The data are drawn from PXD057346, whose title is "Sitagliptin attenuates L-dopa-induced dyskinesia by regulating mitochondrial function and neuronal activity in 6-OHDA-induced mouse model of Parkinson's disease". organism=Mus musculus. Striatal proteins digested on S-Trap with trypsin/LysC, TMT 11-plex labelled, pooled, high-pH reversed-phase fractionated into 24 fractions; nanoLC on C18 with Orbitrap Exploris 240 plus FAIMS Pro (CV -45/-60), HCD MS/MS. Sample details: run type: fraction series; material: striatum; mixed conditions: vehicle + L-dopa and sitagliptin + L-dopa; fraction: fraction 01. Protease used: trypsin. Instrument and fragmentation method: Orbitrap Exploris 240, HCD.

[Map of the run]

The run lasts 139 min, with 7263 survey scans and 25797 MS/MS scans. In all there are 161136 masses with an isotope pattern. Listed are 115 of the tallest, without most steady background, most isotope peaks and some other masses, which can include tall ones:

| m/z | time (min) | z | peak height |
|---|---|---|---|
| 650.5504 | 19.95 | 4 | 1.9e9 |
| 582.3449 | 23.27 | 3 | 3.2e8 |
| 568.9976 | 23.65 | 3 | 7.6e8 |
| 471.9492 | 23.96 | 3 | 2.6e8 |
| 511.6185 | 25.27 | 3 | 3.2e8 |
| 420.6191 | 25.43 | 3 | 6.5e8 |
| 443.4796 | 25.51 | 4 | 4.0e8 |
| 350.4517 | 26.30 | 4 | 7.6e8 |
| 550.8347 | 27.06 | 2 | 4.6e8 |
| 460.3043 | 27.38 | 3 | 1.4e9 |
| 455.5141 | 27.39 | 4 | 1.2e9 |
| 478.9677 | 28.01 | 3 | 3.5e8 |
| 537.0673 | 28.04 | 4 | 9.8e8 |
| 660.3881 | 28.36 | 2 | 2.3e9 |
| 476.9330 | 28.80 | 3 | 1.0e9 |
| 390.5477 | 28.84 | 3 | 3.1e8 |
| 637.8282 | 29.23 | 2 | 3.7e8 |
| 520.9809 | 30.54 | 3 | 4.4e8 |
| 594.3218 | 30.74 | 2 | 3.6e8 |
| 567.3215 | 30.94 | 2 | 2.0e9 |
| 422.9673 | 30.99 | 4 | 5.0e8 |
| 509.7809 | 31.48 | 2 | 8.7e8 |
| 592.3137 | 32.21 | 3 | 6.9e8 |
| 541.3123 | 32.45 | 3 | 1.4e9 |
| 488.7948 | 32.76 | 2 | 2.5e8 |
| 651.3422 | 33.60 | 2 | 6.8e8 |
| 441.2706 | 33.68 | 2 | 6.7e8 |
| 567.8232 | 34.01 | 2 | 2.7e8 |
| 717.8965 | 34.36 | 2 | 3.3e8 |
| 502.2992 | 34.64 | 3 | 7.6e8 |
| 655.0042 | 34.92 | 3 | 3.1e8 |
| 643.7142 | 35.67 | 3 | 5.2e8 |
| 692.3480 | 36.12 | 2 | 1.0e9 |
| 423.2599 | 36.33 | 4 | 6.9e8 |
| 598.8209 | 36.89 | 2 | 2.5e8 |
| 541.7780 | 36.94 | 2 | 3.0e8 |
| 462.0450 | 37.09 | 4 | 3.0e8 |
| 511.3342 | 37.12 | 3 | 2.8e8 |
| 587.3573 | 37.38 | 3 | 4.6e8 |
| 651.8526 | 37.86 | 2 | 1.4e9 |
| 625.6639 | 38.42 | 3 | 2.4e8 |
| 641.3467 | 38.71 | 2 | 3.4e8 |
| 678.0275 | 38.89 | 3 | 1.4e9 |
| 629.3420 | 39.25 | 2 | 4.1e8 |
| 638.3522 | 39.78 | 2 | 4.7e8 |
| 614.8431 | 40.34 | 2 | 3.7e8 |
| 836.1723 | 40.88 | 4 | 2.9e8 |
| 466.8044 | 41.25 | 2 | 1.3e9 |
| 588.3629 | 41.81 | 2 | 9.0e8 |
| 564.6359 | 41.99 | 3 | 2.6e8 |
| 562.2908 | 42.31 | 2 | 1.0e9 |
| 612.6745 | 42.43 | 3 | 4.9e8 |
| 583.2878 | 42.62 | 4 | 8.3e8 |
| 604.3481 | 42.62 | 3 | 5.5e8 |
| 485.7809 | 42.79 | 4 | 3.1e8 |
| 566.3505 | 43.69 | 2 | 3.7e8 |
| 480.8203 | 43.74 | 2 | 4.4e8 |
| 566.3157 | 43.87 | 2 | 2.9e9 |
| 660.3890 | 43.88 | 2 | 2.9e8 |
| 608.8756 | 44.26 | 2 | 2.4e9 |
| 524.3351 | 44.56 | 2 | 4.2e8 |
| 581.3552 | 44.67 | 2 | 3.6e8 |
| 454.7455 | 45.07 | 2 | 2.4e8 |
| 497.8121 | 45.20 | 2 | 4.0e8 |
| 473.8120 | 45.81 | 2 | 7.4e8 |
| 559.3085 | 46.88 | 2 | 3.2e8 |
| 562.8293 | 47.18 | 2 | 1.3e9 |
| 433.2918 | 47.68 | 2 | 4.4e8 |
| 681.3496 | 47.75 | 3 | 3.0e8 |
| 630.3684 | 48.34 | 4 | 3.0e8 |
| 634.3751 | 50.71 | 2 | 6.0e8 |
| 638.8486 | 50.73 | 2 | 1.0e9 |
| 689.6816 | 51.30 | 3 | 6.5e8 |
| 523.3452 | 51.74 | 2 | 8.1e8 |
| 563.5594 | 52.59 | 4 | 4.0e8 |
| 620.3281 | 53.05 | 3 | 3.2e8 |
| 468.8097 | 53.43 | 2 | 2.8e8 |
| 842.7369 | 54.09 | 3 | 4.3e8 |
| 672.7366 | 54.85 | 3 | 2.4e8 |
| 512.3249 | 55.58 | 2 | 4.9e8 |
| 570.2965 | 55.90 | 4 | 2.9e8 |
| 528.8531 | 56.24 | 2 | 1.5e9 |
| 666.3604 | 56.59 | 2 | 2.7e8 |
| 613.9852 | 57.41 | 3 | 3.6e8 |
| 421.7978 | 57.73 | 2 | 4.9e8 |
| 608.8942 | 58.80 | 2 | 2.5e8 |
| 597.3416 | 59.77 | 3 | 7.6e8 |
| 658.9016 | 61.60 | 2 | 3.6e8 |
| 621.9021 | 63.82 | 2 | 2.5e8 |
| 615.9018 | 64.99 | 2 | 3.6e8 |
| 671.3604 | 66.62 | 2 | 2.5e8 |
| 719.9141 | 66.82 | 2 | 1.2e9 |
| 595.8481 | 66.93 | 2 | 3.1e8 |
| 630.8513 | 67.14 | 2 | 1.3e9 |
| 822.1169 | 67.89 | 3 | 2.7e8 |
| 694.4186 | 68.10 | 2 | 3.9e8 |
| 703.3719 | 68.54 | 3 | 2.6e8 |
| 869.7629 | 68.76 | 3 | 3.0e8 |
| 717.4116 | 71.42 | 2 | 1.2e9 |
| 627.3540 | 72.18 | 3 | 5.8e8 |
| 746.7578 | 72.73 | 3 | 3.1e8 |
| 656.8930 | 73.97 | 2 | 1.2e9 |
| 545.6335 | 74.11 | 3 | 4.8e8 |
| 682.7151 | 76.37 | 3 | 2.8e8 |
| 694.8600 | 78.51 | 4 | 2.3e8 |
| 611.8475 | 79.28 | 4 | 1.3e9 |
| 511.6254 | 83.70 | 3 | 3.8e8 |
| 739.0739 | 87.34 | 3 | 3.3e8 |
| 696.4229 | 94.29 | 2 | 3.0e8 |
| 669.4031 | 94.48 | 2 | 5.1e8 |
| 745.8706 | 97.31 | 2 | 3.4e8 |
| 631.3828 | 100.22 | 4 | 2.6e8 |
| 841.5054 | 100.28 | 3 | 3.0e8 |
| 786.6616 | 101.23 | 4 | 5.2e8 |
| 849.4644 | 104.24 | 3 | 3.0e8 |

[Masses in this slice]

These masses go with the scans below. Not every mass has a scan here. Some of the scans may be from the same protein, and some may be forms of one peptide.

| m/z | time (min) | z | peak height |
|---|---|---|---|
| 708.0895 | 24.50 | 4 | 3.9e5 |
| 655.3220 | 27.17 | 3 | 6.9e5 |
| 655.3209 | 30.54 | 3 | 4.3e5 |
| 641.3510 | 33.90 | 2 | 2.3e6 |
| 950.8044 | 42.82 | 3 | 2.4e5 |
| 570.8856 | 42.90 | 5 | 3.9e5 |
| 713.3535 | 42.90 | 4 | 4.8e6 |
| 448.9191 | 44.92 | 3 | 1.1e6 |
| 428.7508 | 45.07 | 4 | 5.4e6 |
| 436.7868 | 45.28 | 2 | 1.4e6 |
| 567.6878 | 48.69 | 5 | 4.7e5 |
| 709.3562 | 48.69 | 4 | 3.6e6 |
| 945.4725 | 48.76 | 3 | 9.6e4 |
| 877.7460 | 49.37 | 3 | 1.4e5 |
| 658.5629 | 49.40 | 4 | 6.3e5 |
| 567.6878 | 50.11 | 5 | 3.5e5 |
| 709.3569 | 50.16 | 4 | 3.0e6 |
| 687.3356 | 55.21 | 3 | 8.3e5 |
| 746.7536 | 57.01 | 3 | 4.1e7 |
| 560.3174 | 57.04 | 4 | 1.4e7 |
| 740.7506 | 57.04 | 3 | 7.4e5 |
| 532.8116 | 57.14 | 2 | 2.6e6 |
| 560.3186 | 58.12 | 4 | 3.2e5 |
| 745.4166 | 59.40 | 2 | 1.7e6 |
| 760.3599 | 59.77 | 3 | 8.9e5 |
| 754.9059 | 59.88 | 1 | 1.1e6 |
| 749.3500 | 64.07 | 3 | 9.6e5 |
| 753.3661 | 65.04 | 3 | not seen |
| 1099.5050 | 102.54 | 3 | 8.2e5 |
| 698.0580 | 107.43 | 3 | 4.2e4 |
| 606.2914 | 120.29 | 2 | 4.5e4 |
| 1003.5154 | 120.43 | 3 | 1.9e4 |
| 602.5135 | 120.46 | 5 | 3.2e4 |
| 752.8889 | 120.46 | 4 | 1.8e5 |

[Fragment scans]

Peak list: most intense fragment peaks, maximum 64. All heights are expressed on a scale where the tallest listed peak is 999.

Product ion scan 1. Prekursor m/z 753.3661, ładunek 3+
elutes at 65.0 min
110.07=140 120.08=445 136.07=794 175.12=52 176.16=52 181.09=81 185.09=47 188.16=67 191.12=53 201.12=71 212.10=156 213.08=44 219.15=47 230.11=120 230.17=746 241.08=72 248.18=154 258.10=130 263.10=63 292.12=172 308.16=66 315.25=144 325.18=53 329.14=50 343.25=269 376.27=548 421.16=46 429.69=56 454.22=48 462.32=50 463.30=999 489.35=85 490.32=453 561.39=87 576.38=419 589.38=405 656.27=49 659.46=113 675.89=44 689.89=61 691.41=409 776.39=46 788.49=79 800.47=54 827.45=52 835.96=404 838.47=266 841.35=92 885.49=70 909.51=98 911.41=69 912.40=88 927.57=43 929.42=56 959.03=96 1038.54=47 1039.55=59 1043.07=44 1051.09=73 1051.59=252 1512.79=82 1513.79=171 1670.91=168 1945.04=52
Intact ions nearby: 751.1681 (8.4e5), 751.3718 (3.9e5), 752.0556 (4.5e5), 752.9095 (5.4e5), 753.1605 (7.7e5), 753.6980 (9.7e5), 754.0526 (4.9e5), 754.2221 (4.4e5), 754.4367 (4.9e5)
Putative peptide: QTIENSQGAYQEAFDISK[TMT6plex]
Chance of being right: 0.90
Fragment ions: 120.08 [Imm-F], 136.07 [Imm-Y], 201.12 [int(IS)], 212.10 [b2-H2O], 213.08 [b2-NH3], 230.11 [b2], 230.17 [whole tag], 258.10 [int(QE)], 263.10 [int(FD)], 292.12 [int(YQ)], 325.18 [b3-H2O], 329.14 [int(QEA)], 376.27 [y1], 421.16 [int(YQE)], 454.22 [b4-H2O], 463.30 [y2], 576.38 [y3], 656.27 [b6-NH3], 691.41 [y4], 838.47 [y5], 841.35 [b8-NH3], 909.51 [y6], 911.41 [b9-H2O], 912.40 [b9-NH3], 929.42 [b9]

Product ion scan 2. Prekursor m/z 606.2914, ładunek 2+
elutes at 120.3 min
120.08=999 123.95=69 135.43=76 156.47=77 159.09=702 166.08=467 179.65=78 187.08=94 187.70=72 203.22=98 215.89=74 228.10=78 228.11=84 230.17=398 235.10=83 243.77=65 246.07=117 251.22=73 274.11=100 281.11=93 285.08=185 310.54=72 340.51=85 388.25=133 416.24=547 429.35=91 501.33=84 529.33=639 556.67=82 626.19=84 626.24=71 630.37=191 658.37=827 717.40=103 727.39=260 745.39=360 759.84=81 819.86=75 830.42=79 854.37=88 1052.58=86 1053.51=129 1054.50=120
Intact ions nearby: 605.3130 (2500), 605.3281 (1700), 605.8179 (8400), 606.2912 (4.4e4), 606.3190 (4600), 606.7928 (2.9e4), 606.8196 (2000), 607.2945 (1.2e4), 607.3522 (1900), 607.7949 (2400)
Putative peptide: [TMT6plex]-WLESWDF
Chance of being right: 0.99
Fragment ions: 120.08 [Imm-F], 159.09 [Imm-W], 166.08 [y1], 230.17 [whole tag], 274.11 [int(SW)], 281.11 [y2], 388.25 [a1], 416.24 [b1], 501.33 [a2], 529.33 [b2], 630.37 [a3], 658.37 [b3], 717.40 [a4], 727.39 [b4-H2O], 745.39 [b4]

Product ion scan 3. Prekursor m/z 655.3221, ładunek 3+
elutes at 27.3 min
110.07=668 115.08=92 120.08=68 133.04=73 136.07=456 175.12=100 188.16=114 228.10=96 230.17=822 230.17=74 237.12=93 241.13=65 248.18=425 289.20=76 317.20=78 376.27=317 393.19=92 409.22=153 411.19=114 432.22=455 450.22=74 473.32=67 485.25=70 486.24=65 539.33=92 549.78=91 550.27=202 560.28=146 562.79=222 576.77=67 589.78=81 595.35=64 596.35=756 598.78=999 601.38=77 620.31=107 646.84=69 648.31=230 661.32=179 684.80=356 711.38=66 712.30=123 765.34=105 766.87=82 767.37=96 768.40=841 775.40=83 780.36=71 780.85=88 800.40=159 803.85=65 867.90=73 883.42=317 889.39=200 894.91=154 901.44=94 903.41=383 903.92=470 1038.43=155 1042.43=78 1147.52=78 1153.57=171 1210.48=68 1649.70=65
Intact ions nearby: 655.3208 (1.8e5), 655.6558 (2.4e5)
Putative peptide: [TMT6plex]-SN[Deamidated]QTRTYDGDGYK[TMT6plex]
Chance of being right: 0.99
Fragment ions: 136.07 [Imm-Y], 230.17 [whole tag], 289.20 [a1], 317.20 [b1], 376.27 [y1], 409.22 [b5(2+)], 432.22 [b2], 539.33 [y2], 560.28 [b3], 589.78 [b8-H2O(2+)], 596.35 [y3], 598.78 [b8(2+)], 661.32 [b4], 684.80 [b10(2+)], 711.38 [y4], 766.87 [y11(2+)], 767.37 [y11(2+) iso1], 768.40 [y5], 800.40 [b5-NH3], 883.42 [y6], 901.44 [b6-NH3], 1147.52 [y8]

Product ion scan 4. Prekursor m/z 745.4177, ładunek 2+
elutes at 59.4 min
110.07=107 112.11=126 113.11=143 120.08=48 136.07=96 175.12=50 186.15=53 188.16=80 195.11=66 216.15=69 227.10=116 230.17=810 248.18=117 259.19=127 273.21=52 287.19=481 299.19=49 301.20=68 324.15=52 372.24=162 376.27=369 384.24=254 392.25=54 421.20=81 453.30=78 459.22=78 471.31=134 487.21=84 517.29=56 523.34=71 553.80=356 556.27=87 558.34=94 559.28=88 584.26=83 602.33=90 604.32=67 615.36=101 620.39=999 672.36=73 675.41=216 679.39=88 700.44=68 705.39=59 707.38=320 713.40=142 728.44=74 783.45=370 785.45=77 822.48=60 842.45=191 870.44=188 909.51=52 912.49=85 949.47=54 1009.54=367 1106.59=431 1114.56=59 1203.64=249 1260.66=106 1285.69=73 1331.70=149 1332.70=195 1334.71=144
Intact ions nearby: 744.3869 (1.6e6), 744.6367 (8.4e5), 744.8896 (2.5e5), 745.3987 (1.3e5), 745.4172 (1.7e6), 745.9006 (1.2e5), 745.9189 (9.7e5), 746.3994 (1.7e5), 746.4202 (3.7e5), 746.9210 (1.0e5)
Putative peptide: [TMT6plex]-GPPPEYPFK[TMT6plex]
Chance of being right: 0.99
Fragment ions: 120.08 [Imm-F], 136.07 [Imm-Y], 195.11 [int(PP)], 227.10 [int(PE)], 230.17 [whole tag], 259.19 [a1], 287.19 [b1], 324.15 [int(PPE)], 376.27 [y1], 384.24 [b2], 421.20 [int(PPPE)], 453.30 [a3], 487.21 [int(PPEY)], 523.34 [y2], 553.80 [y7(2+)], 584.26 [int(PPPEY)], 602.33 [y8(2+)], 620.39 [y3], 679.39 [a5], 707.38 [b5], 783.45 [y4], 842.45 [a6], 870.44 [b6], 912.49 [y5], 1009.54 [y6], 1106.59 [y7], 1114.56 [b8], 1203.64 [y8]

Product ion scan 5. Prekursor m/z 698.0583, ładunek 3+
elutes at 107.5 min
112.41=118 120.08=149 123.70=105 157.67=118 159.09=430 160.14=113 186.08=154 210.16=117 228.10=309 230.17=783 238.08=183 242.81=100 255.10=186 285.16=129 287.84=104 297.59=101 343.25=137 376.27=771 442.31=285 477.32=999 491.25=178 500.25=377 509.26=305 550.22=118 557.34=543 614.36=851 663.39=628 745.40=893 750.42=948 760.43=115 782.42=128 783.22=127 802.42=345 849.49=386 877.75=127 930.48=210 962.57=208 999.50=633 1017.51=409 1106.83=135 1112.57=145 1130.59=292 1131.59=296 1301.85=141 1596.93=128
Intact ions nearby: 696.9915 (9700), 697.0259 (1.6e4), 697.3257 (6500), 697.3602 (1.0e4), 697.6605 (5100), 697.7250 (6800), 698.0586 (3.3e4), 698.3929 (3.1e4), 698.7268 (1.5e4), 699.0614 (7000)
Putative peptide: [TMT6plex]-LVN[Deamidated]GMGQSLIVSWTK[TMT6plex]
Chance of being right: 0.99
Fragment ions: 159.09 [Imm-W], 186.08 [int(GQ)], 230.17 [whole tag], 343.25 [b1], 376.27 [y1], 442.31 [b2], 477.32 [y2], 557.34 [b3], 614.36 [b4], 663.39 [y3], 745.40 [b5], 750.42 [y4], 802.42 [b6], 849.49 [y5], 930.48 [b7], 962.57 [y6], 999.50 [b8-H2O], 1017.51 [b8], 1112.57 [b9-H2O], 1130.59 [b9], 1131.59 [b9 iso1]

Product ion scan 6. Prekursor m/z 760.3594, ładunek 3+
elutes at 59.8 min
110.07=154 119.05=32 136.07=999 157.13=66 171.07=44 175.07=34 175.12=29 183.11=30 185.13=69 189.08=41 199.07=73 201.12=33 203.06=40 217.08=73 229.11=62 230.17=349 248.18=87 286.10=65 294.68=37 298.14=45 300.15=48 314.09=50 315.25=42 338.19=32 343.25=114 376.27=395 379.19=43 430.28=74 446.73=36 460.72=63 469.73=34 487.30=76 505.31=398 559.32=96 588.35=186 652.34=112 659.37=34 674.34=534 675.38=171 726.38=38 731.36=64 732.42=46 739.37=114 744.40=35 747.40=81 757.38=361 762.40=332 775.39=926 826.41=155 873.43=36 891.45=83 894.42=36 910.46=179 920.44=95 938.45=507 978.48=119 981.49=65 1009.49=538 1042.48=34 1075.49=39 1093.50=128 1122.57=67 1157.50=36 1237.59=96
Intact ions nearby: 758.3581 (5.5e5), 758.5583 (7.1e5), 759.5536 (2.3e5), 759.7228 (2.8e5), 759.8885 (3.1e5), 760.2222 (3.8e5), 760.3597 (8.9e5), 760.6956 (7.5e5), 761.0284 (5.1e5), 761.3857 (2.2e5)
Putative peptide: [TMT6plex]-ISEDTYALDSESSM[Oxidation]EK[TMT6plex]
Chance of being right: 0.99
Fragment ions: 136.07 [Imm-Y], 157.13 [int(AL-CO)], 175.07 [int(SS)], 185.13 [int(AL)], 189.08 [int(SE-CO)], 199.07 [int(SE-H2O)], 201.12 [int(LD-CO)], 203.06 [int(DS)], 217.08 [int(SE)], 229.11 [int(LD)], 230.17 [whole tag], 300.15 [int(ALD)], 315.25 [a1], 343.25 [b1], 376.27 [y1], 430.28 [b2], 487.30 [y2-H2O], 505.31 [y2], 559.32 [b3], 588.35 [y3-CH4SO], 652.34 [y3], 674.34 [b4], 675.38 [y4-CH4SO], 739.37 [y4], 747.40 [a5], 757.38 [b5-H2O], 762.40 [y5-CH4SO], 775.39 [b5], 826.41 [y5], 891.45 [y6-CH4SO], 910.46 [a6], 920.44 [b6-H2O], 938.45 [b6], 978.48 [y7-CH4SO], 981.49 [a7], 1009.49 [b7], 1042.48 [y7], 1093.50 [y8-CH4SO], 1122.57 [b8], 1157.50 [y8], 1237.59 [b9]

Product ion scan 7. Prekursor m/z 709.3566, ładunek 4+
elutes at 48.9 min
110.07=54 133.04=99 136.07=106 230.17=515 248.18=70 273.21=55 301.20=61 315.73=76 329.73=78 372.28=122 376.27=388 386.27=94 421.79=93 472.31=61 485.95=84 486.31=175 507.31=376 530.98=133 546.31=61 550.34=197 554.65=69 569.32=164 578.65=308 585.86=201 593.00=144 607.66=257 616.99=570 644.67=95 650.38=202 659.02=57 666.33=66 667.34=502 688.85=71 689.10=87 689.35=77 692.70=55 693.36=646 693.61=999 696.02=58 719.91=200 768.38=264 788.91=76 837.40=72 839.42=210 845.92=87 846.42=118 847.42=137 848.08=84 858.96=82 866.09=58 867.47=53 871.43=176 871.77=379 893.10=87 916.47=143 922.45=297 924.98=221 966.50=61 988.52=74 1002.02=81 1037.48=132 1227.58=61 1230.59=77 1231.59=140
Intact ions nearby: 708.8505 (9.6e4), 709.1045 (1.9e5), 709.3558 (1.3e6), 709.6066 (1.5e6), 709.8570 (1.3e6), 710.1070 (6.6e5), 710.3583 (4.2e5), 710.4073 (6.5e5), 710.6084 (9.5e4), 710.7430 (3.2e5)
Putative peptide: [TMT6plex]-AK[TMT6plex]LAEQAERYDDM[Oxidation]ATC[Carbamidomethyl]MK[TMT6plex]
Chance of being right: 0.99
Fragment ions: 133.04 [Imm-C(cam)], 136.07 [Imm-Y], 230.17 [whole tag], 273.21 [a1], 301.20 [b1], 329.73 [b2(2+)], 376.27 [y1], 386.27 [b3(2+)], 421.79 [b4(2+)], 485.95 [b9(3+)], 486.31 [b5(2+)], 507.31 [y2], 550.34 [b6(2+)], 578.65 [b11(3+)], 585.86 [b7(2+)], 616.99 [b12(3+)], 650.38 [b8(2+)], 667.34 [y3], 693.36 [precursor-CH4SO(4+)], 693.61 [precursor-CH4SO(4+) iso1], 719.91 [b9-NH3(2+)], 768.38 [y4], 839.42 [y5], 858.96 [b11-NH3(2+)], 867.47 [b11(2+)], 916.47 [b12-NH3(2+)], 922.45 [y6-CH4SO], 924.98 [b12(2+)], 1037.48 [y7-CH4SO]

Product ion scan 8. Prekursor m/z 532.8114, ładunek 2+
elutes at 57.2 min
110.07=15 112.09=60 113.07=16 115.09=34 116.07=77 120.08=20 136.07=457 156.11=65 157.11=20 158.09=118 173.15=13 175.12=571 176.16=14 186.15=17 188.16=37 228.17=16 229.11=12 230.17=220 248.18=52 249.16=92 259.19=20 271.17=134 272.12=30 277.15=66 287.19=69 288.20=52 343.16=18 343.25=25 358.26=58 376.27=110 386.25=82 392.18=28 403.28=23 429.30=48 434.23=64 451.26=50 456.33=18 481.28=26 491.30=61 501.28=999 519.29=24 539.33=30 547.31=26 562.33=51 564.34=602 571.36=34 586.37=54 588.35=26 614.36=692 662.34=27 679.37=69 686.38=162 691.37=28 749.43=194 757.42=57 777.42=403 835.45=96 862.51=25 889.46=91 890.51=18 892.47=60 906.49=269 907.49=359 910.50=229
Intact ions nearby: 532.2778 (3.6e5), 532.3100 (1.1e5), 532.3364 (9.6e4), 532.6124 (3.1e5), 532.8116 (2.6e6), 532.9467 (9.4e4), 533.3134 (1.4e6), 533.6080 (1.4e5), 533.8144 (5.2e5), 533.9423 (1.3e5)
Putative peptide: [TMT6plex]-GVDLYLR
Chance of being right: 0.99
Fragment ions: 112.09 [Imm-R-NH3], 136.07 [Imm-Y], 157.11 [y1-H2O], 158.09 [y1-NH3], 175.12 [y1], 229.11 [int(DL)], 230.17 [whole tag], 249.16 [int(LY-CO)], 259.19 [a1], 271.17 [y2-NH3], 277.15 [int(LY)], 287.19 [b1], 288.20 [y2], 358.26 [a2], 386.25 [b2], 392.18 [int(DLY)], 434.23 [y3-NH3], 451.26 [y3], 501.28 [b3], 547.31 [y4-NH3], 564.34 [y4], 586.37 [a4], 614.36 [b4], 662.34 [y5-NH3], 679.37 [y5], 749.43 [a5], 777.42 [b5], 862.51 [a6], 890.51 [b6]

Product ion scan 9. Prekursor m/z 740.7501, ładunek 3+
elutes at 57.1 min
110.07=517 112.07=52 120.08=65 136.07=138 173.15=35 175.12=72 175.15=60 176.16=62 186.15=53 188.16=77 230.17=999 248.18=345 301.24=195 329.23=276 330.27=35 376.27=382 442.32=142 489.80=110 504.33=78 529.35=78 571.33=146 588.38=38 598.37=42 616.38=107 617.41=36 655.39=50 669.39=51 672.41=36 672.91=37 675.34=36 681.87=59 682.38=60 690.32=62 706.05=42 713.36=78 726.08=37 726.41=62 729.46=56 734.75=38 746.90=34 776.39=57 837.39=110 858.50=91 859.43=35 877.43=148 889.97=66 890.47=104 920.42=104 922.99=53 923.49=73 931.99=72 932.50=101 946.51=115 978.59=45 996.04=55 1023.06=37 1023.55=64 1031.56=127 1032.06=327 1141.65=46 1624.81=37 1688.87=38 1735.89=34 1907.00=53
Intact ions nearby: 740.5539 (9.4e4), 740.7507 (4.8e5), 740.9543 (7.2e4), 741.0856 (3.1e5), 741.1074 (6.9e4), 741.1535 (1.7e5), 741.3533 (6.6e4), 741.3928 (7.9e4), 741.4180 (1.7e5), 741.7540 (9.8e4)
Putative peptide: [TMT6plex]-VISSIEQK[TMT6plex]TDTS[Dehydrated]DK[TMT6plex]
Chance of being right: 0.25
Alternatives: [TMT6plex]-VISSIEQK[TMT6plex]TDT[Dehydrated]SDK[TMT6plex] [0.25]; [TMT6plex]-VISSIEQK[TMT6plex]TD[Dehydrated]TSDK[TMT6plex] [0.15]; [TMT6plex]-VISSIEQK[TMT6plex]TDTSD[Dehydrated]K[TMT6plex] [0.15]
Fragment ions, taking the likeliest candidate: 230.17 [whole tag], 301.24 [a1], 329.23 [b1], 376.27 [y1], 442.32 [b2], 529.35 [b3], 588.38 [a4], 598.37 [b4-H2O], 616.38 [b4], 672.41 [b8(2+)], 672.91 [b8(2+) iso1], 681.87 [y8(2+)], 682.38 [y8(2+) iso1], 729.46 [b5], 734.75 [precursor-H2O(3+)], 776.39 [y5], 858.50 [b6], 859.43 [y6-H2O], 877.43 [y6], 889.97 [y12(2+)], 890.47 [y12(2+) iso1], 922.99 [b13(2+)], 923.49 [b13(2+) iso1], 946.51 [y13(2+)]

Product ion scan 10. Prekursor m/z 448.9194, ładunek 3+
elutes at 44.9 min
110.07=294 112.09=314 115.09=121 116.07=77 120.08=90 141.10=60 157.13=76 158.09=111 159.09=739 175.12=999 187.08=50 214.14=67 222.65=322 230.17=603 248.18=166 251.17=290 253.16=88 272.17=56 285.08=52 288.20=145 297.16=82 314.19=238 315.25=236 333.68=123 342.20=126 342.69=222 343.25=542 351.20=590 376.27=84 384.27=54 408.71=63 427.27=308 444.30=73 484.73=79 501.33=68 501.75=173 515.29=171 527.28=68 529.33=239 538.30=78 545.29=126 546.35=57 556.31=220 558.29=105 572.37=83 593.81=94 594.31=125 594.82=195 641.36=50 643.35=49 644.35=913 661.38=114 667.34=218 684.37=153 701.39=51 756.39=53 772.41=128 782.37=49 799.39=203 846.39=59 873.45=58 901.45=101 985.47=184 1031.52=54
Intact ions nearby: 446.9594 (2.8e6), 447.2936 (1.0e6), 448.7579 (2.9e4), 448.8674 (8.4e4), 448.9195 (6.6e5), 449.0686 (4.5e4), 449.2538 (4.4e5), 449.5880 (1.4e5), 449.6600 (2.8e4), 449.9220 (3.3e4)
Putative peptide: [TMT6plex]-LWDQELRR
Chance of being right: 0.99
Fragment ions: 112.09 [Imm-R-NH3], 158.09 [y1-NH3], 159.09 [Imm-W], 175.12 [y1], 214.14 [y3-NH3(2+)], 222.65 [y3(2+)], 230.17 [whole tag], 314.19 [y2-NH3], 315.25 [a1], 342.20 [y5-H2O(2+)], 342.69 [y5-NH3(2+)], 343.25 [b1], 351.20 [y5(2+)], 408.71 [y6(2+)], 427.27 [y3-NH3], 444.30 [y3], 501.33 [a2], 501.75 [y7(2+)], 527.28 [int(QELR)], 529.33 [b2], 556.31 [y4-NH3], 644.35 [b3], 684.37 [y5-NH3], 701.39 [y5], 772.41 [b4], 799.39 [y6-NH3], 873.45 [a5], 901.45 [b5], 985.47 [y7-NH3]

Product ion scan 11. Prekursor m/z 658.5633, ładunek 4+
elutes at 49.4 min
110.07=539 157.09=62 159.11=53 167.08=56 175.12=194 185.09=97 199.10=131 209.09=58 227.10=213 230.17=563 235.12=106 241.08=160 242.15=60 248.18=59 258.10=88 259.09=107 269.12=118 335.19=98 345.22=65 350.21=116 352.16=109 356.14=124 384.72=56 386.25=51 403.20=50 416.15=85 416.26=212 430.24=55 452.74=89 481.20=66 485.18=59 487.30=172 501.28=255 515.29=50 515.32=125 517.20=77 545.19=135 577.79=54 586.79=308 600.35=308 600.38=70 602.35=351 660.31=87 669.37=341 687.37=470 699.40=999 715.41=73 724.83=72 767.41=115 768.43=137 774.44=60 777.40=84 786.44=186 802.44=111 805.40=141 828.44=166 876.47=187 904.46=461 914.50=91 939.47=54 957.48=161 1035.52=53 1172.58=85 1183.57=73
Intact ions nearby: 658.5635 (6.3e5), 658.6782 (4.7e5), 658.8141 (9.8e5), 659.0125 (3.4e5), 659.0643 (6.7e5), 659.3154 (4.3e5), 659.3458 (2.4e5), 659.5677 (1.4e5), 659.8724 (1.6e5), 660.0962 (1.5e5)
Putative peptide: HPDRWIVPGGGM[Oxidation]EPEEEPSVAAVR
Chance of being right: 0.99
Fragment ions: 110.07 [Imm-H], 157.09 [int(PS-CO)], 167.08 [int(PS-H2O)], 175.12 [y1], 185.09 [int(PS)], 199.10 [int(EP-CO)], 209.09 [int(EP-H2O)], 227.10 [int(EP)], 235.12 [b2], 241.08 [int(EE-H2O)], 242.15 [int(VAA)], 259.09 [int(EE)], 269.12 [int(PGGG)], 345.22 [y3], 350.21 [y7(2+)], 356.14 [int(EPE)], 403.20 [b6(2+)], 416.15 [int(PGGGM[Oxidation])], 416.26 [y4], 452.74 [b7(2+)], 485.18 [int(EPEE)], 515.32 [y5], 545.19 [int(PGGGM[Oxidation]E)], 577.79 [b11-H2O(2+)], 586.79 [b11(2+)], 602.35 [y6], 660.31 [b12(2+)], 699.40 [y7], 724.83 [b13(2+)], 767.41 [int(PDRWIV)], 777.40 [a6], 805.40 [b6], 828.44 [y8], 876.47 [a7], 904.46 [b7], 939.47 [y9-H2O], 957.48 [y9], 1172.58 [b11], 1183.57 [y11]

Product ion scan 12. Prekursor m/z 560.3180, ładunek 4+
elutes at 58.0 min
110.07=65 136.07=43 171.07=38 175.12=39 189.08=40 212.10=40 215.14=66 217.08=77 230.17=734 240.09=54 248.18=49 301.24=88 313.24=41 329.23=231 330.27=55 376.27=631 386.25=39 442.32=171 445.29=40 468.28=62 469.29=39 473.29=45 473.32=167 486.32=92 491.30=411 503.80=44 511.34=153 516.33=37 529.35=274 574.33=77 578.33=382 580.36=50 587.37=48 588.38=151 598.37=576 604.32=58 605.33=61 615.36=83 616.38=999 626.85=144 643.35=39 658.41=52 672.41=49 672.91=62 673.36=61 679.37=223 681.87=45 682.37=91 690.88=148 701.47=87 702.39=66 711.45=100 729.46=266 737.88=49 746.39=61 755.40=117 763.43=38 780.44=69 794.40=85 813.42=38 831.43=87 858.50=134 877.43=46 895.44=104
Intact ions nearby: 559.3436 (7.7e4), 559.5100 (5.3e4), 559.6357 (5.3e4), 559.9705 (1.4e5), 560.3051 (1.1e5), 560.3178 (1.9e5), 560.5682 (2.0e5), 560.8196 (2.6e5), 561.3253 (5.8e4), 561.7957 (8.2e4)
Putative peptide: [TMT6plex]-VISSIEQK[TMT6plex]TDTSDK[TMT6plex]
Chance of being right: 0.99
Fragment ions: 171.07 [int(TS-H2O)], 189.08 [int(TS)], 217.08 [int(TD)], 230.17 [whole tag], 301.24 [a1], 329.23 [b1], 376.27 [y1], 442.32 [b2], 473.29 [y2-H2O], 486.32 [int(QK[TMT6plex])], 491.30 [y2], 511.34 [b3-H2O], 529.35 [b3], 574.33 [int(K[TMT6plex]TD)], 578.33 [y3], 587.37 [int(QK[TMT6plex]T)], 588.38 [a4], 598.37 [b4-H2O], 615.36 [int(EQK[TMT6plex])], 616.38 [b4], 626.85 [y7(2+)], 672.41 [b8(2+)], 672.91 [b8(2+) iso1], 679.37 [y4], 681.87 [y8-H2O(2+)], 682.37 [y8-NH3(2+)], 690.88 [y8(2+)], 701.47 [a5], 702.39 [int(QK[TMT6plex]TD)], 711.45 [b5-H2O], 729.46 [b5], 746.39 [y9-H2O(2+)], 755.40 [y9(2+)], 780.44 [b10(2+)], 794.40 [y5], 858.50 [b6], 877.43 [y6-H2O], 895.44 [y6]

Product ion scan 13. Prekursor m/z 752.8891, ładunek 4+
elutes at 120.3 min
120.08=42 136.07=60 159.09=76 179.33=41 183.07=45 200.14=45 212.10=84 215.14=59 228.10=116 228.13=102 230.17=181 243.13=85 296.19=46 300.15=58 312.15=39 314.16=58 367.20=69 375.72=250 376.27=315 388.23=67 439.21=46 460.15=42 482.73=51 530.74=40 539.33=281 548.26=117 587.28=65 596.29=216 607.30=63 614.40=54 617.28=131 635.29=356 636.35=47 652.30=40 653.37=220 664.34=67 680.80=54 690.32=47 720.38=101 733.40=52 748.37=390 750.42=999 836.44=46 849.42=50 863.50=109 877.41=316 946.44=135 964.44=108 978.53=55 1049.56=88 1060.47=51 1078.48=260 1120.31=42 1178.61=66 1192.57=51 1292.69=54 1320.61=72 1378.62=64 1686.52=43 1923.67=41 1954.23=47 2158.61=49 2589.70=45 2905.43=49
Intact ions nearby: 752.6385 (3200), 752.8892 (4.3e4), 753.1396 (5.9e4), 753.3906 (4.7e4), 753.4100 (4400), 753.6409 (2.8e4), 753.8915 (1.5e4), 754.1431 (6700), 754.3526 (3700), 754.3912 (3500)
Putative peptide: [TMT6plex]-SAC[Carbamidomethyl]SLESNLEGLAGVLEADLPNYK[TMT6plex]
Chance of being right: 0.99
Fragment ions: 136.07 [Imm-Y], 200.14 [int(NL-CO)], 212.10 [int(PN)], 215.14 [int(LE-CO)], 228.13 [int(NL)], 230.17 [whole tag], 243.13 [int(LE)], 300.15 [int(LEG)], 314.16 [int(LEA)], 367.20 [y4-NH3(2+)], 375.72 [y4(2+)], 376.27 [y1], 388.23 [b2], 539.33 [y2], 548.26 [b3], 607.30 [a4], 617.28 [b4-H2O], 635.29 [b4], 636.35 [y3-NH3], 653.37 [y3], 720.38 [a5], 733.40 [y4-NH3], 748.37 [b5], 750.42 [y4], 836.44 [y14-NH3(2+)], 849.42 [a6], 863.50 [y5], 877.41 [b6], 946.44 [b7-H2O], 964.44 [b7], 978.53 [y6], 1049.56 [y7], 1060.47 [b8-H2O], 1078.48 [b8], 1178.61 [y8], 1320.61 [b10]

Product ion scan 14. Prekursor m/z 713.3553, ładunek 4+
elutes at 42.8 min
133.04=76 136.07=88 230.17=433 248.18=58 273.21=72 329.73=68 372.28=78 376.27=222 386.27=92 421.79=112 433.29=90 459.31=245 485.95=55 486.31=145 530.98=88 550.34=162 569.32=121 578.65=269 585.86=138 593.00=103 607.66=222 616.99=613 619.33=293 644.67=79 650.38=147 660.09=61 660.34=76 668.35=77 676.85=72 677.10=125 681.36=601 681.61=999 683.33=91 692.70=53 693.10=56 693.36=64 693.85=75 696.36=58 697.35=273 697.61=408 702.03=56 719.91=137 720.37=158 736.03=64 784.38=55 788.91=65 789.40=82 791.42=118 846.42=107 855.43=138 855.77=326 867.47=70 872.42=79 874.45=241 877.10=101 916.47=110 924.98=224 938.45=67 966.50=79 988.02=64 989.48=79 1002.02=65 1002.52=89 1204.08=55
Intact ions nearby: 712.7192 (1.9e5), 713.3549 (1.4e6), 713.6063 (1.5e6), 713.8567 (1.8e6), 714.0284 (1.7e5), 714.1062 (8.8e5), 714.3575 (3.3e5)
Against scan 7, the neutral mass is about 15.99 Da heavier. The peaks in common include scan 7's b7(2+), b8(2+), b9(3+), b11(2+), b11(3+), b12(2+), b12(3+) and y1. Shifted by that mass: that scan's y3 to 683.33, y4 to 784.38.
Putative peptide: [TMT6plex]-AK[TMT6plex]LAEQAERYDDM[Oxidation]ATC[Carbamidomethyl]M[Oxidation]K[TMT6plex]
Chance of being right: 0.99
Fragment ions: 133.04 [Imm-C(cam)], 136.07 [Imm-Y], 230.17 [whole tag], 273.21 [a1], 329.73 [b2(2+)], 376.27 [y1], 386.27 [b3(2+)], 421.79 [b4(2+)], 459.31 [y2-CH4SO], 485.95 [b9(3+)], 486.31 [b5(2+)], 550.34 [b6(2+)], 578.65 [b11(3+)], 585.86 [b7(2+)], 616.99 [b12(3+)], 619.33 [y3-CH4SO], 650.38 [b8(2+)], 683.33 [y3], 697.35 [precursor-CH4SO(4+)], 697.61 [precursor-CH4SO(4+) iso1], 719.91 [b9-NH3(2+)], 784.38 [y4], 791.42 [y5-CH4SO], 867.47 [b11(2+)], 916.47 [b12-NH3(2+)], 924.98 [b12(2+)], 938.45 [y6-CH4SO]

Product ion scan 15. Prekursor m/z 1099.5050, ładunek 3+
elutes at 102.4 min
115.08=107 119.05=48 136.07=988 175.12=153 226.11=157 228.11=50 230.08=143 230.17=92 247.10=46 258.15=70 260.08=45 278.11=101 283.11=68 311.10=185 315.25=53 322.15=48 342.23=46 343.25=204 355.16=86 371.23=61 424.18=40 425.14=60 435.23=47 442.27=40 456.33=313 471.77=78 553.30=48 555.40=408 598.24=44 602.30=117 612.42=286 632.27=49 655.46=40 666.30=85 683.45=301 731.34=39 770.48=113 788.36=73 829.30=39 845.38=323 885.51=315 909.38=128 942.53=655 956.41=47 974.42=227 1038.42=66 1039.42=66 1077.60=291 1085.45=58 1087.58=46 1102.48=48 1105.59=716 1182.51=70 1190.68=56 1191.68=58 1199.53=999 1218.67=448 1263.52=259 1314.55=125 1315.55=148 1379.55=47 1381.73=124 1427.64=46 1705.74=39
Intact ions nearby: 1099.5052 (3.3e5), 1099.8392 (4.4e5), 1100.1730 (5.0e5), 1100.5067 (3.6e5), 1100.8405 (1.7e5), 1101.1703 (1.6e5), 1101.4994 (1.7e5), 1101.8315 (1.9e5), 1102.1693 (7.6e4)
Putative peptide: [TMT6plex]-LLVGASDGYLYM[Oxidation]YNLDPQEGGEC[Carbamidomethyl]ALM[Oxidation]R
Chance of being right: 0.99
Fragment ions: 136.07 [Imm-Y], 175.12 [y1], 226.11 [int(PQ)], 230.17 [whole tag], 258.15 [y2-CH4SO], 260.08 [int(SDG)], 278.11 [int(YN)], 283.11 [int(YM[Oxidation]-CO)], 311.10 [int(YM[Oxidation])], 315.25 [a1], 322.15 [y2], 343.25 [b1], 355.16 [int(PQE)], 371.23 [y3-CH4SO], 424.18 [int(LYM[Oxidation])], 425.14 [int(M[Oxidation]YN)], 435.23 [y3], 442.27 [y4-CH4SO], 456.33 [b2], 555.40 [b3], 598.24 [int(PQEGGE)], 602.30 [y5-CH4SO], 612.42 [b4], 632.27 [y11(2+)], 655.46 [a5], 666.30 [y5], 683.45 [b5], 731.34 [y6-CH4SO], 770.48 [b6], 788.36 [y7-CH4SO], 845.38 [y8-CH4SO], 885.51 [b7], 909.38 [y8], 942.53 [b8], 974.42 [y9-CH4SO], 1038.42 [y9], 1039.42 [y9 iso1], 1077.60 [a9], 1087.58 [b9-H2O], 1102.48 [y10-CH4SO], 1105.59 [b9], 1190.68 [a10], 1191.68 [a10 iso1], 1199.53 [y11-CH4SO], 1218.67 [b10], 1263.52 [y11], 1314.55 [y12-CH4SO], 1315.55 [y12-CH4SO iso1], 1381.73 [b11], 1427.64 [y13-CH4SO]

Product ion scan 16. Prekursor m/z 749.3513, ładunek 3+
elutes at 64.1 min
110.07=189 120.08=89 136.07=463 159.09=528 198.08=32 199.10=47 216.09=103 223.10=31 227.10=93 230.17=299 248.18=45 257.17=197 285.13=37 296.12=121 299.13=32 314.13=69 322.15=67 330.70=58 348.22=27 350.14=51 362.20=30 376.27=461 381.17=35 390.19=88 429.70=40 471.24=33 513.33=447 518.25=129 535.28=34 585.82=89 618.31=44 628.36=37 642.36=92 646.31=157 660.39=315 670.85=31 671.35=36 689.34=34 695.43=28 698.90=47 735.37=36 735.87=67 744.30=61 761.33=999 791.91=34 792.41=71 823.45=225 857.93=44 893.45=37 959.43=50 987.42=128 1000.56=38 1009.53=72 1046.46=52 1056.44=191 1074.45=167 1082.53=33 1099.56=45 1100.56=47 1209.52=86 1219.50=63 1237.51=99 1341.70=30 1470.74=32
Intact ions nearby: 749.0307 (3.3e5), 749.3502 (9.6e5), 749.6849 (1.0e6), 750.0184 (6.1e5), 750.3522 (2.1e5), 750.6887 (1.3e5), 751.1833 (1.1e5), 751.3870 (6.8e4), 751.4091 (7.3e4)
Putative peptide: [TMT6plex]-C[Carbamidomethyl]QQDPESYWYFHK[TMT6plex]
Chance of being right: 0.99
Fragment ions: 110.07 [Imm-H], 120.08 [Imm-F], 136.07 [Imm-Y], 159.09 [Imm-W], 199.10 [int(PE-CO)], 227.10 [int(PE)], 230.17 [whole tag], 257.17 [y2(2+)], 285.13 [int(FH)], 296.12 [int(PES-H2O)], 314.13 [int(PES)], 322.15 [int(YW-CO)], 330.70 [y3(2+)], 350.14 [int(YW)], 362.20 [a1], 376.27 [y1], 390.19 [b1], 513.33 [y2], 518.25 [b2], 618.31 [a3], 646.31 [b3], 660.39 [y3], 744.30 [b4-NH3], 761.33 [b4], 823.45 [y4], 959.43 [a6], 987.42 [b6], 1009.53 [y5], 1046.46 [a7], 1056.44 [b7-H2O], 1074.45 [b7], 1209.52 [a8], 1219.50 [b8-H2O], 1237.51 [b8]

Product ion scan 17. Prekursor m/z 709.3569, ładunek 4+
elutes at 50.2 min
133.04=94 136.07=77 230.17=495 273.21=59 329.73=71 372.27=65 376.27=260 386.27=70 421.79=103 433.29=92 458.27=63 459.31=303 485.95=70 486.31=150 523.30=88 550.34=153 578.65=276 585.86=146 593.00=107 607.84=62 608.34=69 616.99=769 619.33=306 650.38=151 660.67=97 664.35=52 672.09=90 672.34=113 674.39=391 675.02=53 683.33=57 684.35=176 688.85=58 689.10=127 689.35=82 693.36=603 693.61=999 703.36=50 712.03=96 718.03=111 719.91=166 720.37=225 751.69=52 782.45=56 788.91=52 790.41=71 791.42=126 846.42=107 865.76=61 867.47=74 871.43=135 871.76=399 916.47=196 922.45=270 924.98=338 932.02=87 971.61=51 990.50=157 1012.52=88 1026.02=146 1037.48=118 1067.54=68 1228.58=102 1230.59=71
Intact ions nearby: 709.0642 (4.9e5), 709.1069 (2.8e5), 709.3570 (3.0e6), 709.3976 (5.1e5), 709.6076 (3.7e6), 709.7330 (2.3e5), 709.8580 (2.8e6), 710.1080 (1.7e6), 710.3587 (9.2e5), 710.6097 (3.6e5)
Same precursor as scan 7. A modification may sit on another residue here, which would move the fragments between the two sites. The peaks in common include scan 7's b7(2+), b8(2+), b9(3+), b11(2+), b11(3+), b12(2+), b12(3+) and y1.
Putative peptide: [TMT6plex]-AK[TMT6plex]LAEQAERYDDMATC[Carbamidomethyl]M[Oxidation]K[TMT6plex]
Chance of being right: 0.99
Fragment ions: 133.04 [Imm-C(cam)], 136.07 [Imm-Y], 230.17 [whole tag], 273.21 [a1], 329.73 [b2(2+)], 376.27 [y1], 386.27 [b3(2+)], 421.79 [b4(2+)], 459.31 [y2-CH4SO], 485.95 [b9(3+)], 486.31 [b5(2+)], 523.30 [y2], 550.34 [b6(2+)], 578.65 [b11(3+)], 585.86 [b7(2+)], 616.99 [b12(3+)], 619.33 [y3-CH4SO], 650.38 [b8(2+)], 660.67 [b13(3+)], 683.33 [y3], 684.35 [b14(3+)], 693.36 [precursor-CH4SO(4+)], 693.61 [precursor-CH4SO(4+) iso1], 718.03 [b15(3+)], 719.91 [b9-NH3(2+)], 791.42 [y5-CH4SO], 867.47 [b11(2+)], 916.47 [b12-NH3(2+)], 922.45 [y6-CH4SO], 924.98 [b12(2+)], 971.61 [b5], 990.50 [b13(2+)], 1026.02 [b14(2+)], 1037.48 [y7-CH4SO], 1067.54 [b15-H2O(2+)]

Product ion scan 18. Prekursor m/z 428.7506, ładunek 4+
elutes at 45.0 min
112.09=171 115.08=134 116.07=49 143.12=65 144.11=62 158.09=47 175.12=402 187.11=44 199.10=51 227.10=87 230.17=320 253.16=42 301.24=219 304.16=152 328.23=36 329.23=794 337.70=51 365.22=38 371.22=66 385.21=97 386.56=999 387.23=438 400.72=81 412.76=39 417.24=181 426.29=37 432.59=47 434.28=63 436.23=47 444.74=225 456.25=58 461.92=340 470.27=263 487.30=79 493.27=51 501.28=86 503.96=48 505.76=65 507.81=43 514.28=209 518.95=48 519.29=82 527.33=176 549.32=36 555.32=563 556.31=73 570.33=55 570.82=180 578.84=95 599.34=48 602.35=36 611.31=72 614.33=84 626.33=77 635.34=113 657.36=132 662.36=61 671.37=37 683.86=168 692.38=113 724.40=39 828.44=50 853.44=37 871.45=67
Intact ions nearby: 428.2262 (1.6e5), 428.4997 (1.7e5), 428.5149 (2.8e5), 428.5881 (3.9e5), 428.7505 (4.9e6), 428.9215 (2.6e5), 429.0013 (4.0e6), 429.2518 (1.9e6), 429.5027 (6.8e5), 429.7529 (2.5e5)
Putative peptide: [TMT6plex]-VPEIRDVTRIER
Chance of being right: 0.99
Fragment ions: 112.09 [Imm-R-NH3], 158.09 [y1-NH3], 175.12 [y1], 199.10 [int(PE-CO)], 227.10 [int(PE)], 230.17 [whole tag], 301.24 [a1], 304.16 [y2], 329.23 [b1], 337.70 [y5(2+)], 385.21 [int(IRD)], 386.56 [y9(3+)], 387.23 [y6(2+)], 412.76 [b5(2+)], 417.24 [y3], 426.29 [b2], 432.59 [b9(3+)], 436.23 [y7-NH3(2+)], 444.74 [y7(2+)], 461.92 [y11(3+)], 470.27 [b6(2+)], 514.28 [y8-NH3(2+)], 527.33 [a3], 555.32 [b3], 556.31 [y4-NH3], 570.33 [b8(2+)], 570.82 [y9-NH3(2+)], 611.31 [int(PEIRD)], 635.34 [y10-NH3(2+)], 657.36 [y5-NH3], 683.86 [y11-NH3(2+)], 692.38 [y11(2+)], 871.45 [y7-NH3]

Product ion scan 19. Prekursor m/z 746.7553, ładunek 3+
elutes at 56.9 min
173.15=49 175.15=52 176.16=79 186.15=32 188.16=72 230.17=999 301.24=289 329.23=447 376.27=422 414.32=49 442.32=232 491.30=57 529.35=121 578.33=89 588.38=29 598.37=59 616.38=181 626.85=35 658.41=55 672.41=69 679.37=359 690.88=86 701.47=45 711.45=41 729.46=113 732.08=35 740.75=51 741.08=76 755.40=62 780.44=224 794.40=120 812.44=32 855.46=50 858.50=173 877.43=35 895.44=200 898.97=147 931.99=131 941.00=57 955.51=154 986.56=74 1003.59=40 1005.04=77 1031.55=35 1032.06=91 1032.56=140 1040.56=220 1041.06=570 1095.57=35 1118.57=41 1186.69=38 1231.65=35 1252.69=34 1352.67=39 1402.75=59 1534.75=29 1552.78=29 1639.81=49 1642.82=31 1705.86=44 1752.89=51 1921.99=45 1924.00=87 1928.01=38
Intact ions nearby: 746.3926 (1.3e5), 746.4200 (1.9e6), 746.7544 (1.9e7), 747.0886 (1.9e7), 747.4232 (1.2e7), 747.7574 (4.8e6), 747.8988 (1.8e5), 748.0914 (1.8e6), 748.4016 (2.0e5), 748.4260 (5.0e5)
Same neutral mass as scan 12, at another charge. Recurring here: that scan's y2, y3, y4, y5, y6, y7(2+), y8(2+) and y9(2+).
Putative peptide: [TMT6plex]-VISSIEQK[TMT6plex]TDTSDK[TMT6plex]
Chance of being right: 0.99
Fragment ions: 230.17 [whole tag], 301.24 [a1], 329.23 [b1], 376.27 [y1], 414.32 [a2], 442.32 [b2], 491.30 [y2], 529.35 [b3], 578.33 [y3], 588.38 [a4], 598.37 [b4-H2O], 616.38 [b4], 626.85 [y7(2+)], 672.41 [b8(2+)], 679.37 [y4], 690.88 [y8(2+)], 701.47 [a5], 711.45 [b5-H2O], 729.46 [b5], 740.75 [precursor-H2O(3+)], 741.08 [precursor-NH3(3+)], 755.40 [y9(2+)], 780.44 [b10(2+)], 794.40 [y5], 855.46 [y11(2+)], 858.50 [b6], 877.43 [y6-H2O], 895.44 [y6], 898.97 [y12(2+)], 931.99 [b13(2+)], 955.51 [y13(2+)], 986.56 [b7], 1252.69 [y7]

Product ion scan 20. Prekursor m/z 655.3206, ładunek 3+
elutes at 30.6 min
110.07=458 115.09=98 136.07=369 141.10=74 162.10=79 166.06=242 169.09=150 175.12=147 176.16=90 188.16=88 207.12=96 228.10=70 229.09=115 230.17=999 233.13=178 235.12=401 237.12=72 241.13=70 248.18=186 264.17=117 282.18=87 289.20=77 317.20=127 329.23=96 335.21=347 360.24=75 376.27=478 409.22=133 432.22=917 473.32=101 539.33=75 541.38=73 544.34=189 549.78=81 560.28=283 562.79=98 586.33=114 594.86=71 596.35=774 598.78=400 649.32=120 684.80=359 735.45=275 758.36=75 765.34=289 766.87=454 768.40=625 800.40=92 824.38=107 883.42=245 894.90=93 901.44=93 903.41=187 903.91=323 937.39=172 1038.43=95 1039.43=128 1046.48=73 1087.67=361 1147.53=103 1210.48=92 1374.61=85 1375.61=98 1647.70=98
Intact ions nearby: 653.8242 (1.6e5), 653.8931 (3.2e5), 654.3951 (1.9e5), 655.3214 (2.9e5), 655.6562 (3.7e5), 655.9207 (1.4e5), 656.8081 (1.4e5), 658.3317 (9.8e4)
The same precursor as scan 3, but 3 min later. Recurring here: that scan's b10(2+), y1, y2, y3, y5, y6, y8 and y11(2+).
Putative peptide: [TMT6plex]-SN[Deamidated]QTRTYDGDGYK[TMT6plex]
Chance of being right: 0.99
Fragment ions: 136.07 [Imm-Y], 230.17 [whole tag], 289.20 [a1], 317.20 [b1], 376.27 [y1], 409.22 [b5(2+)], 432.22 [b2], 539.33 [y2], 560.28 [b3], 596.35 [y3], 598.78 [b8(2+)], 649.32 [precursor-H2O(3+)], 684.80 [b10(2+)], 758.36 [y11-NH3(2+)], 766.87 [y11(2+)], 768.40 [y5], 800.40 [b5-NH3], 824.38 [y12(2+)], 883.42 [y6], 901.44 [b6-NH3], 1046.48 [y7], 1147.53 [y8]

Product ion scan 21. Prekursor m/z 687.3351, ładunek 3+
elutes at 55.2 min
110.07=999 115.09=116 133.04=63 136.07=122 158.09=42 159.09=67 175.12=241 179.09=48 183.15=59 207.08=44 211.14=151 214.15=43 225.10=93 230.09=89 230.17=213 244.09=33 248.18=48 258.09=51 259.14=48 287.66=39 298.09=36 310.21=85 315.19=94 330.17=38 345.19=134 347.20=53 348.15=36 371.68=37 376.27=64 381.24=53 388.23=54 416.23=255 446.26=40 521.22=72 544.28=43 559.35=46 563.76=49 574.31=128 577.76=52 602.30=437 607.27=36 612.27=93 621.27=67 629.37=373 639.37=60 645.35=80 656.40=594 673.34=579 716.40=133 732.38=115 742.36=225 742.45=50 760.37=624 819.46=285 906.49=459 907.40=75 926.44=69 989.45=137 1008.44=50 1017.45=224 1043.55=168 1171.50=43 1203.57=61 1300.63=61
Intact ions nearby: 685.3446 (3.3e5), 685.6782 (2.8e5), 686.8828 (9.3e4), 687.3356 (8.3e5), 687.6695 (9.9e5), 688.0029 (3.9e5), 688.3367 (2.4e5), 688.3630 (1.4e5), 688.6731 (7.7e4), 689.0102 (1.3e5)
Putative peptide: [TMT6plex]-DAWASPC[Carbamidomethyl]HSYPLVATR
Chance of being right: 0.99
Fragment ions: 110.07 [Imm-H], 133.04 [Imm-C(cam)], 136.07 [Imm-Y], 158.09 [y1-NH3], 159.09 [Imm-W], 175.12 [y1], 183.15 [int(PL-CO)], 207.08 [int(HS-H2O)], 211.14 [int(PL)], 225.10 [int(HS)], 230.09 [int(PC[Carbamidomethyl]-CO)], 230.17 [whole tag], 258.09 [int(PC[Carbamidomethyl])], 259.14 [y2-NH3], 298.09 [int(C[Carbamidomethyl]H)], 310.21 [int(PLV)], 330.17 [y3-NH3], 345.19 [b1], 347.20 [y3], 348.15 [int(SYP)], 381.24 [int(PLVA)], 388.23 [a2], 416.23 [b2], 446.26 [y4], 559.35 [y5], 574.31 [a3], 577.76 [b8(2+)], 602.30 [b3], 612.27 [b9-H2O(2+)], 621.27 [b9(2+)], 639.37 [y6-NH3], 645.35 [a4], 656.40 [y6], 673.34 [b4], 732.38 [a5], 742.36 [b5-H2O], 760.37 [b5], 819.46 [y7], 906.49 [y8], 989.45 [a7], 1017.45 [b7], 1043.55 [y9], 1203.57 [y10], 1300.63 [y11]

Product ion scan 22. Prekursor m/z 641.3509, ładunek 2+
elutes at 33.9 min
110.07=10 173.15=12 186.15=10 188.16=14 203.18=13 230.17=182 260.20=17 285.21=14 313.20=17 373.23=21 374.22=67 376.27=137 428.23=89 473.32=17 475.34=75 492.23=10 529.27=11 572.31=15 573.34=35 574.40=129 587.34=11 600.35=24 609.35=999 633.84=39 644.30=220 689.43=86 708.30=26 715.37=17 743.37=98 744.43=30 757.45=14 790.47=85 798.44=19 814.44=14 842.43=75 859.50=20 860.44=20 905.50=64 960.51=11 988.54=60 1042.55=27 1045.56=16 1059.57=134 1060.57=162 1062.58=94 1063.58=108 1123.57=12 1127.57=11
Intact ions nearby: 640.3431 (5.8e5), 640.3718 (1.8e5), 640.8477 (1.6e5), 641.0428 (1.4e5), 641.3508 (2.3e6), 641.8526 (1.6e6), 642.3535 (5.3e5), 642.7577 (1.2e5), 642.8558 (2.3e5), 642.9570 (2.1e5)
Putative peptide: [TMT6plex]-M[Oxidation]DTDVVK[TMT6plex]
Chance of being right: 0.99
Fragment ions: 230.17 [whole tag], 376.27 [y1], 428.23 [b2-CH4SO], 475.34 [y2], 492.23 [b2], 529.27 [b3-CH4SO], 574.40 [y3], 609.35 [precursor-CH4SO(2+)], 644.30 [b4-CH4SO], 689.43 [y4], 708.30 [b4], 743.37 [b5-CH4SO], 790.47 [y5], 842.43 [b6-CH4SO], 905.50 [y6]

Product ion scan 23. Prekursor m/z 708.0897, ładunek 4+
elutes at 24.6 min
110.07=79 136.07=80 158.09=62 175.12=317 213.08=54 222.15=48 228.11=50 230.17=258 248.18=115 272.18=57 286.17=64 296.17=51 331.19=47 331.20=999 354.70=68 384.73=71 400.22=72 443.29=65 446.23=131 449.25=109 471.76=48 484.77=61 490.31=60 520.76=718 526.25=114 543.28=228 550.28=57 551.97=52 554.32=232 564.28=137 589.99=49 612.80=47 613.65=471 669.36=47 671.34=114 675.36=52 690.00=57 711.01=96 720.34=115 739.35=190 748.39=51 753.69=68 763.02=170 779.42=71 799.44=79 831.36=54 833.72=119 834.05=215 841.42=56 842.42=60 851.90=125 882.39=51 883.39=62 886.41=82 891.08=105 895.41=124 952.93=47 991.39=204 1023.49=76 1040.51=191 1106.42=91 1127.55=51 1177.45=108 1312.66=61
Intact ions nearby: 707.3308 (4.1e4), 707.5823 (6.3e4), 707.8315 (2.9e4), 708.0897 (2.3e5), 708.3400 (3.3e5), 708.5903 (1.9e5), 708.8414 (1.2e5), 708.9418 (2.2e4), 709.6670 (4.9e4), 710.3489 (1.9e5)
Putative peptide: [TMT6plex]-GRQPGAEDSPAK[TMT6plex]ADC[Carbamidomethyl]C[Carbamidomethyl]GAPN[Deamidated]GVR
Chance of being right: 0.99
Fragment ions: 158.09 [y1-NH3], 175.12 [y1], 213.08 [int(PN[Deamidated])], 222.15 [b2(2+)], 230.17 [whole tag], 286.17 [b3(2+)], 331.20 [y3], 354.70 [b5-NH3(2+)], 443.29 [b2], 446.23 [y4], 520.76 [b8(2+)], 526.25 [y5-NH3], 543.28 [y5], 554.32 [b3-NH3], 564.28 [b9(2+)], 612.80 [b10(2+)], 613.65 [b14(3+)], 671.34 [y7], 720.34 [b16(3+)], 739.35 [b17(3+)], 763.02 [b18(3+)], 779.42 [b6-NH3], 831.36 [y8], 833.72 [b20(3+)], 834.05 [b20(3+) iso1], 851.90 [y14(2+)], 886.41 [y15-H2O(2+)], 895.41 [y15(2+)], 952.93 [y16(2+)], 991.39 [y9], 1023.49 [b8-NH3], 1040.51 [b8], 1106.42 [y10], 1127.55 [b9], 1177.45 [y11]

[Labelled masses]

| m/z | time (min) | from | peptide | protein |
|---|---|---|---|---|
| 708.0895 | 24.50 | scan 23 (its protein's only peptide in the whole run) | [TMT6plex]-GRQPGAEDSPAK[TMT6plex]ADC[Carbamidomethyl]C[Carbamidomethyl]GAPN[Deamidated]GVR | Sgpp1 (rests on one peptide) |
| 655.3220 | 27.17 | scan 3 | [TMT6plex]-SN[Deamidated]QTRTYDGDGYK[TMT6plex] | Nudt3 |
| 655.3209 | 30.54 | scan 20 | [TMT6plex]-SN[Deamidated]QTRTYDGDGYK[TMT6plex] | Nudt3 |
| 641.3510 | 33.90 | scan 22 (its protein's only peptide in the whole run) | [TMT6plex]-M[Oxidation]DTDVVK[TMT6plex] | Ube2h (rests on one peptide) |
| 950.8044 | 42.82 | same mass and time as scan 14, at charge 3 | [TMT6plex]-AK[TMT6plex]LAEQAERYDDM[Oxidation]ATC[Carbamidomethyl]M[Oxidation]K[TMT6plex] | Ywhaq |
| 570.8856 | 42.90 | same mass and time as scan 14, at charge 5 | [TMT6plex]-AK[TMT6plex]LAEQAERYDDM[Oxidation]ATC[Carbamidomethyl]M[Oxidation]K[TMT6plex] | Ywhaq |
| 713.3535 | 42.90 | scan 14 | [TMT6plex]-AK[TMT6plex]LAEQAERYDDM[Oxidation]ATC[Carbamidomethyl]M[Oxidation]K[TMT6plex] | Ywhaq |
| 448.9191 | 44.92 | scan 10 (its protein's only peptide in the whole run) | [TMT6plex]-LWDQELRR | Eml5 (rests on one peptide) |
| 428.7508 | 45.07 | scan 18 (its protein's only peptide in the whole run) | [TMT6plex]-VPEIRDVTRIER | Ruvbl2 (rests on one peptide) |
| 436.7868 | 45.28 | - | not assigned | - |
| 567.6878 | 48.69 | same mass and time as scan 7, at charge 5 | [TMT6plex]-AK[TMT6plex]LAEQAERYDDM[Oxidation]ATC[Carbamidomethyl]MK[TMT6plex] | Ywhaq |
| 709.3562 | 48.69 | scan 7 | [TMT6plex]-AK[TMT6plex]LAEQAERYDDM[Oxidation]ATC[Carbamidomethyl]MK[TMT6plex] | Ywhaq |
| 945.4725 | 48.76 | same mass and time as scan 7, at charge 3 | [TMT6plex]-AK[TMT6plex]LAEQAERYDDM[Oxidation]ATC[Carbamidomethyl]MK[TMT6plex] | Ywhaq |
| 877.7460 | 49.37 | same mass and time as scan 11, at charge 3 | HPDRWIVPGGGM[Oxidation]EPEEEPSVAAVR | Nudt3 |
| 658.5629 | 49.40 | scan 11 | HPDRWIVPGGGM[Oxidation]EPEEEPSVAAVR | Nudt3 |
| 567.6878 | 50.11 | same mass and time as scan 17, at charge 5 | [TMT6plex]-AK[TMT6plex]LAEQAERYDDMATC[Carbamidomethyl]M[Oxidation]K[TMT6plex] | Ywhaq |
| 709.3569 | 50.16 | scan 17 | [TMT6plex]-AK[TMT6plex]LAEQAERYDDMATC[Carbamidomethyl]M[Oxidation]K[TMT6plex] | Ywhaq |
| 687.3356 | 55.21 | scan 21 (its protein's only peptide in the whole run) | [TMT6plex]-DAWASPC[Carbamidomethyl]HSYPLVATR | Sntb2 (rests on one peptide) |
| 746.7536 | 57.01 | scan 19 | [TMT6plex]-VISSIEQK[TMT6plex]TDTSDK[TMT6plex] | Ywhaq |
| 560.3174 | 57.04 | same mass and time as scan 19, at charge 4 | [TMT6plex]-VISSIEQK[TMT6plex]TDTSDK[TMT6plex] | Ywhaq |
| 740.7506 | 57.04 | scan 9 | [TMT6plex]-VISSIEQK[TMT6plex]TDTS[Dehydrated]DK[TMT6plex] (site uncertain) | Ywhaq |
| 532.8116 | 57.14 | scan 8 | [TMT6plex]-GVDLYLR | Xpot |
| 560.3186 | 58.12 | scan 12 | [TMT6plex]-VISSIEQK[TMT6plex]TDTSDK[TMT6plex] | Ywhaq |
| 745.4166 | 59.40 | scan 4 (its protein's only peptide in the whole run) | [TMT6plex]-GPPPEYPFK[TMT6plex] | Amot (or a close relative) (rests on one peptide) |
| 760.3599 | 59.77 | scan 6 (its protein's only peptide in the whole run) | [TMT6plex]-ISEDTYALDSESSM[Oxidation]EK[TMT6plex] | Pes1 (rests on one peptide) |
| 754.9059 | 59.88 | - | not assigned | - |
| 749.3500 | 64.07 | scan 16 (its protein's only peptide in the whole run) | [TMT6plex]-C[Carbamidomethyl]QQDPESYWYFHK[TMT6plex] | Mms19 (rests on one peptide) |
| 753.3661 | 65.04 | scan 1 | QTIENSQGAYQEAFDISK[TMT6plex] | Ywhaq |
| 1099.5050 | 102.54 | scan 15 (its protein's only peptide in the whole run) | [TMT6plex]-LLVGASDGYLYM[Oxidation]YNLDPQEGGEC[Carbamidomethyl]ALM[Oxidation]R | Wipi2 (rests on one peptide) |
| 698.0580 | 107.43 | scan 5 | [TMT6plex]-LVN[Deamidated]GMGQSLIVSWTK[TMT6plex] | Xpot |
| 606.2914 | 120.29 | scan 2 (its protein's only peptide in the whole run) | [TMT6plex]-WLESWDF | Pomt2 (rests on one peptide) |
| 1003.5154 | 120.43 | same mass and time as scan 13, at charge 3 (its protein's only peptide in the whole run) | [TMT6plex]-SAC[Carbamidomethyl]SLESNLEGLAGVLEADLPNYK[TMT6plex] | Ncbp1 (rests on one peptide) |
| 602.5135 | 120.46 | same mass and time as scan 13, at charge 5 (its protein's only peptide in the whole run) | [TMT6plex]-SAC[Carbamidomethyl]SLESNLEGLAGVLEADLPNYK[TMT6plex] | Ncbp1 (rests on one peptide) |
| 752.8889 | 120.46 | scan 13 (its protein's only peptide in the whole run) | [TMT6plex]-SAC[Carbamidomethyl]SLESNLEGLAGVLEADLPNYK[TMT6plex] | Ncbp1 (rests on one peptide) |

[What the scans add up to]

- Scans 1, 7, 9, 12, 14, 17 and 19: 3 peptides of 14-3-3 protein theta (Ywhaq, P68254). These scans cover residues 10-27, 61-74 and 140-157 of its 245 residues.
- Scans 3, 11 and 20: 2 peptides of Diphosphoinositol polyphosphate phosphohydrolase 1 (Nudt3, Q9JI46). These scans cover residues 6-18 and 42-65 of its 168 residues.
- Scans 5 and 8: 2 peptides of Exportin-T (Xpot, Q9CRT8). These scans cover residues 138-144 and 295-309 of its 963 residues.